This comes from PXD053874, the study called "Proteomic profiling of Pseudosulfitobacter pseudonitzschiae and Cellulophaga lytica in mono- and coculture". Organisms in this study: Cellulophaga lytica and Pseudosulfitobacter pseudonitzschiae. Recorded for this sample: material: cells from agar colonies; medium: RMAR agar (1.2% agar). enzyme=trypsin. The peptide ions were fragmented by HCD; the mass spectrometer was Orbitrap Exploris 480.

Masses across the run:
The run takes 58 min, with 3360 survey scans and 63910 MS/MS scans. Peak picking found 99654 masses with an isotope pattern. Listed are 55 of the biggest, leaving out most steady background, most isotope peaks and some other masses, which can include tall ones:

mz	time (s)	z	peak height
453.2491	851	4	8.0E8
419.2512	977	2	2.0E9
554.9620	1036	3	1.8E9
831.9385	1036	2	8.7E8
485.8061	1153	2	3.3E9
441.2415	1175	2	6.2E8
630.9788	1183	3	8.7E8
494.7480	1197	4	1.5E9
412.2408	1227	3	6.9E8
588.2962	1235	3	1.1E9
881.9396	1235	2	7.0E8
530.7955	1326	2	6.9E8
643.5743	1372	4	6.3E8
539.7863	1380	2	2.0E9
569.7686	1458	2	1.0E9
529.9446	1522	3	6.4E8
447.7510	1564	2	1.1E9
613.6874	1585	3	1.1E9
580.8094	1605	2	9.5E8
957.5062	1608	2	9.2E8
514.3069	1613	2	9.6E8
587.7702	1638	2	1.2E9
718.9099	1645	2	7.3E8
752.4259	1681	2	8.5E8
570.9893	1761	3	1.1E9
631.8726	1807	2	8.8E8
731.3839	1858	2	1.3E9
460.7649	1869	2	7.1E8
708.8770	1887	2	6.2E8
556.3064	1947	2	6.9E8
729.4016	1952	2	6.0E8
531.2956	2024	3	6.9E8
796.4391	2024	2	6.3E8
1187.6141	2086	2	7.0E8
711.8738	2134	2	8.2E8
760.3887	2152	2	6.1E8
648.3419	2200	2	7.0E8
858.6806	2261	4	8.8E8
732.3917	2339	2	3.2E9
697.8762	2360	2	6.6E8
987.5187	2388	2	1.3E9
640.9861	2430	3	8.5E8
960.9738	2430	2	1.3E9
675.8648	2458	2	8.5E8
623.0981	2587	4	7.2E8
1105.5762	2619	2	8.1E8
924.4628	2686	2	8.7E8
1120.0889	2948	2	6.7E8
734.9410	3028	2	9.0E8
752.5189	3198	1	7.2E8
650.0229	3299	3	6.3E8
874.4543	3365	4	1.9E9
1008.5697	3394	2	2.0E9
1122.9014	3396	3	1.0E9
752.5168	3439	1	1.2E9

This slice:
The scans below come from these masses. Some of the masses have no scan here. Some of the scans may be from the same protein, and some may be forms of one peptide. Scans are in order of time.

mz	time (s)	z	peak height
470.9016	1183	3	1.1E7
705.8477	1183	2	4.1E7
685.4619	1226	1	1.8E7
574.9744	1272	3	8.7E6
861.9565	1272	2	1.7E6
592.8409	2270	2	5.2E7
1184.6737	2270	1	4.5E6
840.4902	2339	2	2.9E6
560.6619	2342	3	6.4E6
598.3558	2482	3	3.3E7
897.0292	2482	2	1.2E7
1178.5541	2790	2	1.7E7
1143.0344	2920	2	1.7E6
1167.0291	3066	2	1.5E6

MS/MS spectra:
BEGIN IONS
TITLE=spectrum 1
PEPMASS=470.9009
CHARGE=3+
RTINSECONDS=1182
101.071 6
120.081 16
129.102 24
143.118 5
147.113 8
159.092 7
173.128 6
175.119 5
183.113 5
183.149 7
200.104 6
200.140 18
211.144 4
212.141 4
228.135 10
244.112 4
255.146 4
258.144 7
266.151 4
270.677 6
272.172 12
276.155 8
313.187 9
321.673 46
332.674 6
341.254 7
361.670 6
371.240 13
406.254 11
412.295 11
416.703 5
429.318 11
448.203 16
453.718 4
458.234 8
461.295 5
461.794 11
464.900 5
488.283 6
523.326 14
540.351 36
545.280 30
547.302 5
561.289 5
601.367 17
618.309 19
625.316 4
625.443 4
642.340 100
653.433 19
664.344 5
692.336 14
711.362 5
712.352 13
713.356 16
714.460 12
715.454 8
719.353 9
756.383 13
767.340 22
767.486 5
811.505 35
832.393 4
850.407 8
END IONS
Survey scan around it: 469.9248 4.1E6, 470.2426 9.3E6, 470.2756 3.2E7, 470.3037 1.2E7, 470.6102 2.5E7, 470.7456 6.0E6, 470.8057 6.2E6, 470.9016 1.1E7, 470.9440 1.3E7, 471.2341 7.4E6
Peak assignments:
- 147.113: y1 +K
- 276.155: y2 +E
- 448.203: y4 +GD
- 561.289: y5 +I
- 618.309: y6 +G
- 719.353: y7 +T
- 458.234: b4
- 692.336: b6 +SF
- 850.407: b8 +TG
- 129.102: y1-H2O
- 258.144: y2-H2O
- 832.393: b8-H2O
- 416.703: b8-H2O^2+
- 664.344: a6
- 464.900: precursor-H2O^3+
- 120.081: imm F
Likeliest peptide: SRVDSFTGIGDEK (very strong)

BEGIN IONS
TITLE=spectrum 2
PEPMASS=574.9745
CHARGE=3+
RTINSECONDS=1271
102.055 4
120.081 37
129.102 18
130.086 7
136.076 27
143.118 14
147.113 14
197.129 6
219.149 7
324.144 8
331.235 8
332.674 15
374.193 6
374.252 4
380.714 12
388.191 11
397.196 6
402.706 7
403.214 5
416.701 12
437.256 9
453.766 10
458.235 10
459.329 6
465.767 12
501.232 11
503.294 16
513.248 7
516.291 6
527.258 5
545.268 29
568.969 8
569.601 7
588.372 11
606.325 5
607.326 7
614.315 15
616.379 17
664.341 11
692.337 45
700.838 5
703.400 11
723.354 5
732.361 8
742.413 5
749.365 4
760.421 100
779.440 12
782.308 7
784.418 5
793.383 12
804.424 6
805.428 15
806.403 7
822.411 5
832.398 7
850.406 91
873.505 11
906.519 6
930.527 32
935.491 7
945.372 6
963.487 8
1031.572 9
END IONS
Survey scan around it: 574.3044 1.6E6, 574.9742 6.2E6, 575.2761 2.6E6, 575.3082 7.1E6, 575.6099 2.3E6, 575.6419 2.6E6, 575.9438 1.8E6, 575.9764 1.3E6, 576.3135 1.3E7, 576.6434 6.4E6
Compared with scan 1, the neutral mass is about 312.22 Da heavier. The peaks in common include scan 1's b4, b6, b8 and y1. Shifted by that mass: that scan's y2 to 588.372 (y5 here), y4 to 760.421 (y7 here), y5 to 873.505 (y8 here), y6 to 930.527 (y9 here), y7 to 1031.572 (y10 here).
Peak assignments:
- 147.113: y1 +K
- 331.235: y3 +AL
- 459.329: y4 +K
- 588.372: y5 +E
- 703.400: y6 +D
- 760.421: y7 +G
- 380.714: y7^2+
- 873.505: y8 +I
- 437.256: y8^2+
- 930.527: y9 +G
- 465.767: y9^2+
- 1031.572: y10 +T
- 516.291: y10^2+
- 458.235: b4
- 545.268: b5 +S
- 692.337: b6 +F
- 793.383: b7 +T
- 397.196: b7^2+
- 850.406: b8 +G
- 963.487: b9 +I
- 732.361: b14^2+
- 129.102: y1-H2O
- 130.086: y1-NH3
- 742.413: y7-H2O
- 527.258: b5-H2O
- 388.191: b7-H2O^2+
- 832.398: b8-H2O
- 416.701: b8-H2O^2+
- 723.354: b14-H2O^2+
- 664.341: a6
- 822.411: a8
- 935.491: a9
- 568.969: precursor-H2O^3+
- 102.055: imm E
- 120.081: imm F
Likeliest peptide: SRVDSFTGIGDEKALK (very strong)
Further peaks fit a co-eluting peptide: WHEAEEYYIEKAR [z=3] - b2 324.144, y3 374.252, y4 503.294, y5 616.379, y6 779.440, b6 782.308, b7 945.372

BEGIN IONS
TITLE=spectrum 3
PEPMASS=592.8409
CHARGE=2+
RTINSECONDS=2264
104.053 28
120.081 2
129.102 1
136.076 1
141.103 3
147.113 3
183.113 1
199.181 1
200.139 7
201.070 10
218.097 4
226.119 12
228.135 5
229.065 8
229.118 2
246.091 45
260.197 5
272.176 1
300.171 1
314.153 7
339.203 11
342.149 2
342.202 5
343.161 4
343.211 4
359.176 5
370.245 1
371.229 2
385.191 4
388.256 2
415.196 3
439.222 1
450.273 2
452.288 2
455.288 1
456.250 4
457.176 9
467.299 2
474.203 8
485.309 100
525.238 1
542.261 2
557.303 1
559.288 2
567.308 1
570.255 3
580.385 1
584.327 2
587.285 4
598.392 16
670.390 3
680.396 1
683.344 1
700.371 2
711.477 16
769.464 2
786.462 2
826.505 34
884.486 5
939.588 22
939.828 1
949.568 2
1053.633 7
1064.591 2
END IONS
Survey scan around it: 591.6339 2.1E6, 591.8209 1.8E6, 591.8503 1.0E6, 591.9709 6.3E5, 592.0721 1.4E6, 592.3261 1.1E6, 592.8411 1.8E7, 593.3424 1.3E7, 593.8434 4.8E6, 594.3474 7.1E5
Peak assignments:
- 147.113: y1 +K
- 260.197: y2 +I
- 388.256: y3 +Q
- 485.309: y4 +P
- 598.392: y5 +I
- 711.477: y6 +L
- 826.505: y7 +D
- 939.588: y8 +L
- 1053.633: y9 +N
- 246.091: b2 +MN
- 359.176: b3 +L
- 474.203: b4 +D
- 587.285: b5 +L
- 700.371: b6 +I
- 129.102: y1-H2O
- 370.245: y3-H2O
- 371.229: y3-NH3
- 467.299: y4-H2O
- 229.065: b2-NH3
- 342.149: b3-NH3
- 457.176: b4-NH3
- 570.255: b5-NH3
- 683.344: b6-NH3
- 218.097: a2
- 559.288: a5
- 584.327: precursor-NH3^2+
- 200.139: int(NL-CO)
- 226.119: int(PQ)
- 228.135: int(NL)
- 229.118: int(LD)
- 339.203: int(IPQ)
- 342.202: int(LDL)
- 343.161: int(NLD)
- 452.288: int(LIPQ)
- 455.288: int(LDLI)
- 104.053: imm M
Likeliest peptide: MNLDLIPQIK (very strong)
Further peaks fit a co-eluting peptide: LWDVLVDPAR [z=2] - b2 300.171, y3 343.211, b3 415.196, y5 557.303, y6 670.390, y8 884.486

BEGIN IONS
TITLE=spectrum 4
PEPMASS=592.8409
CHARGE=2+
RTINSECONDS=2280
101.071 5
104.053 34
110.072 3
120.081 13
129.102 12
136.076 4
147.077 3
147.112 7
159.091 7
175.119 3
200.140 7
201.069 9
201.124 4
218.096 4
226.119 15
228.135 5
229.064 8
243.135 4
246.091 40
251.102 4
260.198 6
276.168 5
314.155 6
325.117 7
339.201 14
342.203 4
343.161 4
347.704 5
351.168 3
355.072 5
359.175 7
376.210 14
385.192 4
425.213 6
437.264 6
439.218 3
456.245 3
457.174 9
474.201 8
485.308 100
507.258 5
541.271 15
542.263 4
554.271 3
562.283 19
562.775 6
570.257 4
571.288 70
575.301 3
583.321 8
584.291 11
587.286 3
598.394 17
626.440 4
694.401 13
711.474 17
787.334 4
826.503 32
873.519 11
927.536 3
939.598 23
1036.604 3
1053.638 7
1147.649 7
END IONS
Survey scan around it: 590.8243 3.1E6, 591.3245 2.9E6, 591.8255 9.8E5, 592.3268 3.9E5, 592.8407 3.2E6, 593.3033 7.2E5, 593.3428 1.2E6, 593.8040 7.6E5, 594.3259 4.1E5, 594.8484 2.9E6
The same precursor as scan 3 and at about the same time. Recurring here: scan 3's y1, y2, y4, y5, y6, y7, y8 and y9.
Peak assignments:
- 147.112: y1 +K
- 260.198: y2 +I
- 485.308: y4 +PQ
- 598.394: y5 +I
- 711.474: y6 +L
- 826.503: y7 +D
- 939.598: y8 +L
- 1053.638: y9 +N
- 246.091: b2 +MN
- 359.175: b3 +L
- 474.201: b4 +D
- 587.286: b5 +L
- 129.102: y1-H2O
- 1036.604: y9-NH3
- 229.064: b2-NH3
- 457.174: b4-NH3
- 570.257: b5-NH3
- 218.096: a2
- 200.140: int(NL-CO)
- 226.119: int(PQ)
- 228.135: int(NL)
- 339.201: int(IPQ)
- 342.203: int(LDL)
- 343.161: int(NLD)
- 456.245: int(NLDL)
- 101.071: imm Q
- 104.053: imm M
Likeliest peptide: MNLDLIPQIK (very strong)

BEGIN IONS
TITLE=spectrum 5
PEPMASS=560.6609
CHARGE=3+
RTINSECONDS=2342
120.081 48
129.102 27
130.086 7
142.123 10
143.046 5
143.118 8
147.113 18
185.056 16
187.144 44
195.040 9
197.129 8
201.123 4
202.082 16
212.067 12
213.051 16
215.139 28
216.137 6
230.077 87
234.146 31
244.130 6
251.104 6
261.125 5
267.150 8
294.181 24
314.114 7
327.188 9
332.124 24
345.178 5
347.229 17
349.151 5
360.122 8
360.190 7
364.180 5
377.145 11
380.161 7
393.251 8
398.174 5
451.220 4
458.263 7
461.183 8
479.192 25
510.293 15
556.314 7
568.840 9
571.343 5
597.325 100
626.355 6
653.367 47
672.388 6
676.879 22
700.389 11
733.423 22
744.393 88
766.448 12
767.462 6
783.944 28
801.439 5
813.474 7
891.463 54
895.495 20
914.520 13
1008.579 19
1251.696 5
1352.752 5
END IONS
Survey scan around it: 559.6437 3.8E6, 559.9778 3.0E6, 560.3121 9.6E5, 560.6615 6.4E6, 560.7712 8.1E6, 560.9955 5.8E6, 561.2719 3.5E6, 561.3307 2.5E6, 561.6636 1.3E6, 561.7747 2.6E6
Peak assignments:
- 147.113: y1 +K
- 294.181: y2 +F
- 393.251: y3 +V
- 197.129: y3^2+
- 556.314: y4 +Y
- 653.367: y5 +P
- 327.188: y5^2+
- 766.448: y6 +I
- 895.495: y7 +E
- 1008.579: y8 +L
- 568.840: y9^2+ +K
- 1251.696: y10 +D
- 626.355: y10^2+
- 1352.752: y11 +T
- 676.879: y11^2+
- 733.423: y12^2+ +I
- 783.944: y13^2+ +T
- 215.139: b2 +IT
- 672.388: b6
- 914.520: b8 +LE
- 129.102: y1-H2O
- 130.086: y1-NH3
- 767.462: b7-H2O
- 187.144: a2
- 345.178: int(TDK)
- 360.190: int(PYV)
- 458.263: int(ITDK)
- 120.081: imm F
Likeliest peptide: ITITDKLEIPYVFK (very strong)

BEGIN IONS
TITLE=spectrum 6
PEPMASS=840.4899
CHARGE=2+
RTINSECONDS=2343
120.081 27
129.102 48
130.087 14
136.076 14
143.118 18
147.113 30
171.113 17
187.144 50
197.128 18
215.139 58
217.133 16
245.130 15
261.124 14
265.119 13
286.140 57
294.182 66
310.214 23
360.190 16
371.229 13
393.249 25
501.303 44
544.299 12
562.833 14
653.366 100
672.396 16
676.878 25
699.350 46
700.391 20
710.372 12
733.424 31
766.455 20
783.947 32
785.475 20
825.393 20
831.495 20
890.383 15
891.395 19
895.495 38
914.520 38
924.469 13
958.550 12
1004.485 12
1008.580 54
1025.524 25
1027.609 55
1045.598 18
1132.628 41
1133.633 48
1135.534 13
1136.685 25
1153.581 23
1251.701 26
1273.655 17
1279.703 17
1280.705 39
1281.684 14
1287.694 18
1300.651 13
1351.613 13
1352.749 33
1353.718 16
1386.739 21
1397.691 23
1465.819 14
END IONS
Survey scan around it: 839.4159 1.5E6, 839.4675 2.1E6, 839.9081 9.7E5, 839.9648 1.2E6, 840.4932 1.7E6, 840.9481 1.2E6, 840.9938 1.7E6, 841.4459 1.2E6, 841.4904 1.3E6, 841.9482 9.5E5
The same neutral mass as scan 5, at another charge and at about the same time. Recurring here: that scan's y6, y7, y8, y10, y11, y11^2+, y12^2+ and y13^2+.
Peak assignments:
- 147.113: y1 +K
- 294.182: y2 +F
- 393.249: y3 +V
- 653.366: y5 +PY
- 766.455: y6 +I
- 895.495: y7 +E
- 1008.580: y8 +L
- 1136.685: y9 +K
- 1251.701: y10 +D
- 1352.749: y11 +T
- 676.878: y11^2+
- 1465.819: y12 +I
- 733.424: y12^2+
- 783.947: y13^2+ +T
- 215.139: b2 +IT
- 544.299: b5 +ITD
- 672.396: b6 +K
- 785.475: b7 +L
- 914.520: b8 +E
- 1027.609: b9 +I
- 562.833: b10^2+ +P
- 129.102: y1-H2O
- 130.087: y1-NH3
- 197.128: b2-H2O
- 310.214: b3-H2O
- 187.144: a2
- 261.124: int(PY)
- 360.190: int(PYV)
- 371.229: int(KLE)
- 120.081: imm F
- 136.076: imm Y
Likeliest peptide: ITITDKLEIPYVFK (very strong)

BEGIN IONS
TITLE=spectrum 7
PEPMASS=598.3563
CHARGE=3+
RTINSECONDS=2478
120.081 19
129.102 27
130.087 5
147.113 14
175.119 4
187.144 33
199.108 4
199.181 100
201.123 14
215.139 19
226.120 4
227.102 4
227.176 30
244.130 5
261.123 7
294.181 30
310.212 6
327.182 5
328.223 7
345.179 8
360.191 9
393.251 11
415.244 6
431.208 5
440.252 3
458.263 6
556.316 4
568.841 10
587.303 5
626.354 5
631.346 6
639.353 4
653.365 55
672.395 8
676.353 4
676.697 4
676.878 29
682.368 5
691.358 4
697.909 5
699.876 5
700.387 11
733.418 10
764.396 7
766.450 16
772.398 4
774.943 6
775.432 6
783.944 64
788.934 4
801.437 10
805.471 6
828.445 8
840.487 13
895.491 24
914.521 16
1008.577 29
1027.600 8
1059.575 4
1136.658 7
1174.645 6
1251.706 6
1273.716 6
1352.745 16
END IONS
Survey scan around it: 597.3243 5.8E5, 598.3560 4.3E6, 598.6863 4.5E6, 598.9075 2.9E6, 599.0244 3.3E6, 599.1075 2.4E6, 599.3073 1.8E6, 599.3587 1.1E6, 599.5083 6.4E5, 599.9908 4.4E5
Compared with scan 6, this peptide measures about 113.08 Da heavier. Recurring here: that scan's y6, y7, y8, y10, y11, y11^2+, y12^2+ and y13^2+. Shifted by that mass: that scan's b2 to 328.223 (b3 here), b8 to 1027.600 (b9 here).
Peak assignments:
- 147.113: y1 +K
- 294.181: y2 +F
- 393.251: y3 +V
- 556.316: y4 +Y
- 653.365: y5 +P
- 327.182: y5^2+
- 766.450: y6 +I
- 895.491: y7 +E
- 1008.577: y8 +L
- 568.841: y9^2+ +K
- 1251.706: y10 +D
- 626.354: y10^2+
- 1352.745: y11 +T
- 676.878: y11^2+
- 733.418: y12^2+ +I
- 783.944: y13^2+ +T
- 840.487: y14^2+ +I
- 227.176: b2 +II
- 328.223: b3 +T
- 1027.600: b9
- 129.102: y1-H2O
- 130.087: y1-NH3
- 774.943: y13-H2O^2+
- 775.432: y13-NH3^2+
- 310.212: b3-H2O
- 199.181: a2
- 187.144: int(IT-CO)
- 215.139: int(IT)
- 244.130: int(DK)
- 261.123: int(PY)
- 345.179: int(TDK)
- 360.191: int(PYV)
- 458.263: int(ITDK)
- 120.081: imm F
Likeliest peptide: IITITDKLEIPYVFK (very strong)

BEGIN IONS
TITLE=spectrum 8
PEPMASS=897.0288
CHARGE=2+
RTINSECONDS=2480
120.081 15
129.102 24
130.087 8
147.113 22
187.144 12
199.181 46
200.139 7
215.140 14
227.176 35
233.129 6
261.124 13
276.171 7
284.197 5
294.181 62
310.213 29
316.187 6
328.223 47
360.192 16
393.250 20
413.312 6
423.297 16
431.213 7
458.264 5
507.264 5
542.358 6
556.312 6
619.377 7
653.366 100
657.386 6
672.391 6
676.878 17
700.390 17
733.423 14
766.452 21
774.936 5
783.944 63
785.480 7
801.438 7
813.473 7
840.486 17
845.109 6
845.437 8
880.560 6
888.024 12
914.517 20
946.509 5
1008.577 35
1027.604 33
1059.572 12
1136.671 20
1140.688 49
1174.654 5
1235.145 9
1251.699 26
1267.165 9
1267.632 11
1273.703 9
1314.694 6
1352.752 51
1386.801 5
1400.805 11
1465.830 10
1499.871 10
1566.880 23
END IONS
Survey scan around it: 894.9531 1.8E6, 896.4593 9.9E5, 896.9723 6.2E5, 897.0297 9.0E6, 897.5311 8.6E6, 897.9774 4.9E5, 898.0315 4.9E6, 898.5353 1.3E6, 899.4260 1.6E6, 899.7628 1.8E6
Same neutral mass as scan 7, at another charge and at about the same time. Recurring here: scan 7's y6, y8, y10, y11, y11^2+, y12^2+, y13^2+ and y14^2+.
Peak assignments:
- 147.113: y1 +K
- 294.181: y2 +F
- 393.250: y3 +V
- 556.312: y4 +Y
- 653.366: y5 +P
- 766.452: y6 +I
- 1008.577: y8 +LE
- 1136.671: y9 +K
- 1251.699: y10 +D
- 1352.752: y11 +T
- 676.878: y11^2+
- 1465.830: y12 +I
- 733.423: y12^2+
- 1566.880: y13 +T
- 783.944: y13^2+
- 840.486: y14^2+ +I
- 227.176: b2 +II
- 328.223: b3 +T
- 542.358: b5 +IT
- 657.386: b6 +D
- 785.480: b7 +K
- 1027.604: b9 +LE
- 1140.688: b10 +I
- 619.377: b11^2+ +P
- 1400.805: b12 +Y
- 1499.871: b13 +V
- 129.102: y1-H2O
- 130.087: y1-NH3
- 276.171: y2-H2O
- 774.936: y13-H2O^2+
- 310.213: b3-H2O
- 423.297: b4-H2O
- 199.181: a2
- 888.024: precursor-H2O^2+
- 187.144: int(IT-CO)
- 215.140: int(IT)
- 233.129: int(PY-CO)
- 261.124: int(PY)
- 316.187: int(TIT)
- 360.192: int(PYV)
- 431.213: int(TITD)
- 458.264: int(ITDK)
- 507.264: int(PYVF)
- 120.081: imm F
Likeliest peptide: IITITDKLEIPYVFK (very strong)

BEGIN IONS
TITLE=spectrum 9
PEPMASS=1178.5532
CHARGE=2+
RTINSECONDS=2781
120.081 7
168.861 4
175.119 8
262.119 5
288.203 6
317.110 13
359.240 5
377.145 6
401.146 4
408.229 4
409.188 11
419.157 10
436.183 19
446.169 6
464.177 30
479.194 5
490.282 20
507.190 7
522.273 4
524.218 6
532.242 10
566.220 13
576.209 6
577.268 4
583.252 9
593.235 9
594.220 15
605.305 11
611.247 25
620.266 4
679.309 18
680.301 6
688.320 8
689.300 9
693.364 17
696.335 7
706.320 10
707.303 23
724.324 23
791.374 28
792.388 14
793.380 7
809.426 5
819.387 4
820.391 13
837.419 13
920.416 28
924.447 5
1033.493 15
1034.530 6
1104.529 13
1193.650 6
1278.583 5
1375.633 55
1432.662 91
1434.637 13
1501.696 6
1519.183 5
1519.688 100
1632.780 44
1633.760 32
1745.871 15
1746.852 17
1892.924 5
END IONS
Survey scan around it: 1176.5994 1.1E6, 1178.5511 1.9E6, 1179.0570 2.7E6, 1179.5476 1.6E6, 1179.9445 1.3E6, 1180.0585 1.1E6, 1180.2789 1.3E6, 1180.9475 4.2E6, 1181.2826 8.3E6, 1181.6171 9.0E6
Peak assignments:
- 175.119: y1 +R
- 288.203: y2 +L
- 359.240: y3 +A
- 490.282: y4 +M
- 605.305: y5 +D
- 791.374: y7 +GE
- 920.416: y8 +E
- 1033.493: y9 +I
- 1104.529: y10 +A
- 1278.583: y11 +C[+71.0371]
- 1375.633: y12 +P
- 688.320: y12^2+
- 1432.662: y13 +G
- 1519.688: y14 +S
- 1632.780: y15 +L
- 1745.871: y16 +L
- 1892.924: y17 +F
- 317.110: b3 +SDN
- 464.177: b4 +F
- 611.247: b5 +F
- 724.324: b6 +L
- 837.419: b7 +L
- 924.447: b8 +S
- 679.309: y12-H2O^2+
- 1501.696: y14-H2O
- 446.169: b4-H2O
- 593.235: b5-H2O
- 594.220: b5-NH3
- 706.320: b6-H2O
- 707.303: b6-NH3
- 820.391: b7-NH3
- 436.183: a4
- 583.252: a5
- 696.335: a6
- 809.426: a7
- 262.119: int(NF)
- 377.145: int(DNF)
- 408.229: int(FFL)
- 409.188: int(NFF)
- 522.273: int(NFFL)
- 524.218: int(DNFF)
- 120.081: imm F
Likeliest peptide: SDNFFLLSGPC[+71.0371]AIEGEDMALR (strong)

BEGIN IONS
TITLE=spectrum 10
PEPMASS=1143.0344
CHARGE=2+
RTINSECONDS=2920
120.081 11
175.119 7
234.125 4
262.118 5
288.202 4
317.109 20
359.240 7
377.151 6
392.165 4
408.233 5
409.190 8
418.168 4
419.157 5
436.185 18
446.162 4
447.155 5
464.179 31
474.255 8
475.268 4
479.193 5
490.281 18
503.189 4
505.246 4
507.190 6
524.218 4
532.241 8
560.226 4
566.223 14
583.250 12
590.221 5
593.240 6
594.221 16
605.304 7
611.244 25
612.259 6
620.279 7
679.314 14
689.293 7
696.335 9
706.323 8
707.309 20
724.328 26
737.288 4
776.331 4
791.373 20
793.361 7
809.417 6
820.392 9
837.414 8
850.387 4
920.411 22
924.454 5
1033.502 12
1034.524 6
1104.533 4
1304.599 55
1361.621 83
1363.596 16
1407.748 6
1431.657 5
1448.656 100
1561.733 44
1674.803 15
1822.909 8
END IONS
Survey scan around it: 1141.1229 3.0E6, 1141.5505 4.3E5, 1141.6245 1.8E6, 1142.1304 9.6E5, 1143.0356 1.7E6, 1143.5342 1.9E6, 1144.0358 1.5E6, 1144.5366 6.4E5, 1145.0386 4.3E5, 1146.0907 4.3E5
Relative to scan 9, this peptide measures about 71.04 Da lighter. The peaks in common include that scan's y2, y3, y4, y5, y7, y8, y9 and y10. Moved by the same mass: scan 9's y12 to 1304.599, y13 to 1361.621, y14 to 1448.656, y15 to 1561.733, y16 to 1674.803.
Peak assignments:
- 175.119: y1 +R
- 288.202: y2 +L
- 359.240: y3 +A
- 490.281: y4 +M
- 605.304: y5 +D
- 791.373: y7 +GE
- 920.411: y8 +E
- 1033.502: y9 +I
- 1104.533: y10 +A
- 1304.599: y12 +PC
- 1361.621: y13 +G
- 1448.656: y14 +S
- 1561.733: y15 +L
- 1674.803: y16 +L
- 317.109: b3 +SDN
- 464.179: b4 +F
- 611.244: b5 +F
- 724.328: b6 +L
- 837.414: b7 +L
- 924.454: b8 +S
- 446.162: b4-H2O
- 447.155: b4-NH3
- 593.240: b5-H2O
- 594.221: b5-NH3
- 706.323: b6-H2O
- 707.309: b6-NH3
- 820.392: b7-NH3
- 436.185: a4
- 583.250: a5
- 696.335: a6
- 809.417: a7
- 234.125: int(NF-CO)
- 262.118: int(NF)
- 409.190: int(NFF)
- 524.218: int(DNFF)
- 120.081: imm F
Likeliest peptide: SDNFFLLSGPCAIEGEDMALR (strong)

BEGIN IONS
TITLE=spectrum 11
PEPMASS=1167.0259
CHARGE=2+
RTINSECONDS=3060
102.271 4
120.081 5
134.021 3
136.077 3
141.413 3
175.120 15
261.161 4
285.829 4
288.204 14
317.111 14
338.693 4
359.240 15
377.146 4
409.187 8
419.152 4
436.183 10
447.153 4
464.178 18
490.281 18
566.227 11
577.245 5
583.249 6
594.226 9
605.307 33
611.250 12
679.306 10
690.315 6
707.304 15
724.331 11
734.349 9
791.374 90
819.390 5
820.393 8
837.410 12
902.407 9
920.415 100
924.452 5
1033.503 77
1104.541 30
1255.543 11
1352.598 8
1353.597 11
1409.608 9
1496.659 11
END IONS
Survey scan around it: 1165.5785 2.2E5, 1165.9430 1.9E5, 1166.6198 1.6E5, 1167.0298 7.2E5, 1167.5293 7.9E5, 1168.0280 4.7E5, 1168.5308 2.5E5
Peak assignments:
- 175.120: y1 +R
- 288.204: y2 +L
- 359.240: y3 +A
- 490.281: y4 +M
- 605.307: y5 +D
- 734.349: y6 +E
- 791.374: y7 +G
- 920.415: y8 +E
- 1033.503: y9 +I
- 1104.541: y10 +A
- 1255.543: y11 +C[+47.9847]
- 1352.598: y12 +P
- 1409.608: y13 +G
- 1496.659: y14 +S
- 317.111: b3 +SDN
- 464.178: b4 +F
- 611.250: b5 +F
- 724.331: b6 +L
- 837.410: b7 +L
- 924.452: b8 +S
- 902.407: y8-H2O
- 447.153: b4-NH3
- 594.226: b5-NH3
- 707.304: b6-NH3
- 820.393: b7-NH3
- 436.183: a4
- 583.249: a5
- 261.161: int(FL)
- 377.146: int(DNF)
- 409.187: int(NFF)
- 120.081: imm F
- 1353.597: y12 isotope
Likeliest peptide: SDNFFLLSGPC[+47.9847]AIEGEDMALR (weak)

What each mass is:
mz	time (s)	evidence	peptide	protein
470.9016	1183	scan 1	SRVDSFTGIGDEK	3-deoxy-8-phosphooctulonate synthase (F0RG98)
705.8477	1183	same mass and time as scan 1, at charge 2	SRVDSFTGIGDEK	3-deoxy-8-phosphooctulonate synthase (F0RG98)
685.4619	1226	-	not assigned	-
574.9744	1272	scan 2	SRVDSFTGIGDEKALK	3-deoxy-8-phosphooctulonate synthase (F0RG98)
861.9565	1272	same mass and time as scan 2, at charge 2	SRVDSFTGIGDEKALK	3-deoxy-8-phosphooctulonate synthase (F0RG98)
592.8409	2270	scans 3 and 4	MNLDLIPQIK	3-deoxy-8-phosphooctulonate synthase (F0RG98)
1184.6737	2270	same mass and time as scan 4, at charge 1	MNLDLIPQIK	3-deoxy-8-phosphooctulonate synthase (F0RG98)
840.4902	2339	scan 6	ITITDKLEIPYVFK	3-deoxy-8-phosphooctulonate synthase (F0RG98)
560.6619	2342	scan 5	ITITDKLEIPYVFK	3-deoxy-8-phosphooctulonate synthase (F0RG98)
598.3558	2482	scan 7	IITITDKLEIPYVFK	3-deoxy-8-phosphooctulonate synthase (F0RG98)
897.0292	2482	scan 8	IITITDKLEIPYVFK	3-deoxy-8-phosphooctulonate synthase (F0RG98)
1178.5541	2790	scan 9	SDNFFLLSGPC[+71.0371]AIEGEDMALR	3-deoxy-8-phosphooctulonate synthase (F0RG98)
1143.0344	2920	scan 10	SDNFFLLSGPCAIEGEDMALR	3-deoxy-8-phosphooctulonate synthase (F0RG98)
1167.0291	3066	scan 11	SDNFFLLSGPC[+47.9847]AIEGEDMALR (only a guess)	3-deoxy-8-phosphooctulonate synthase (F0RG98), if the peptide is right

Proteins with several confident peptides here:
- Scans 1, 2, 3, 4, 5, 6, 7, 8, 9 and 10: 6 peptides of 3-deoxy-8-phosphooctulonate synthase (Celly_2269, F0RG98). These scans cover residues 1-10, 14-34, 39-53 and 62-77 of its 273 residues. Scan 11 may belong here too.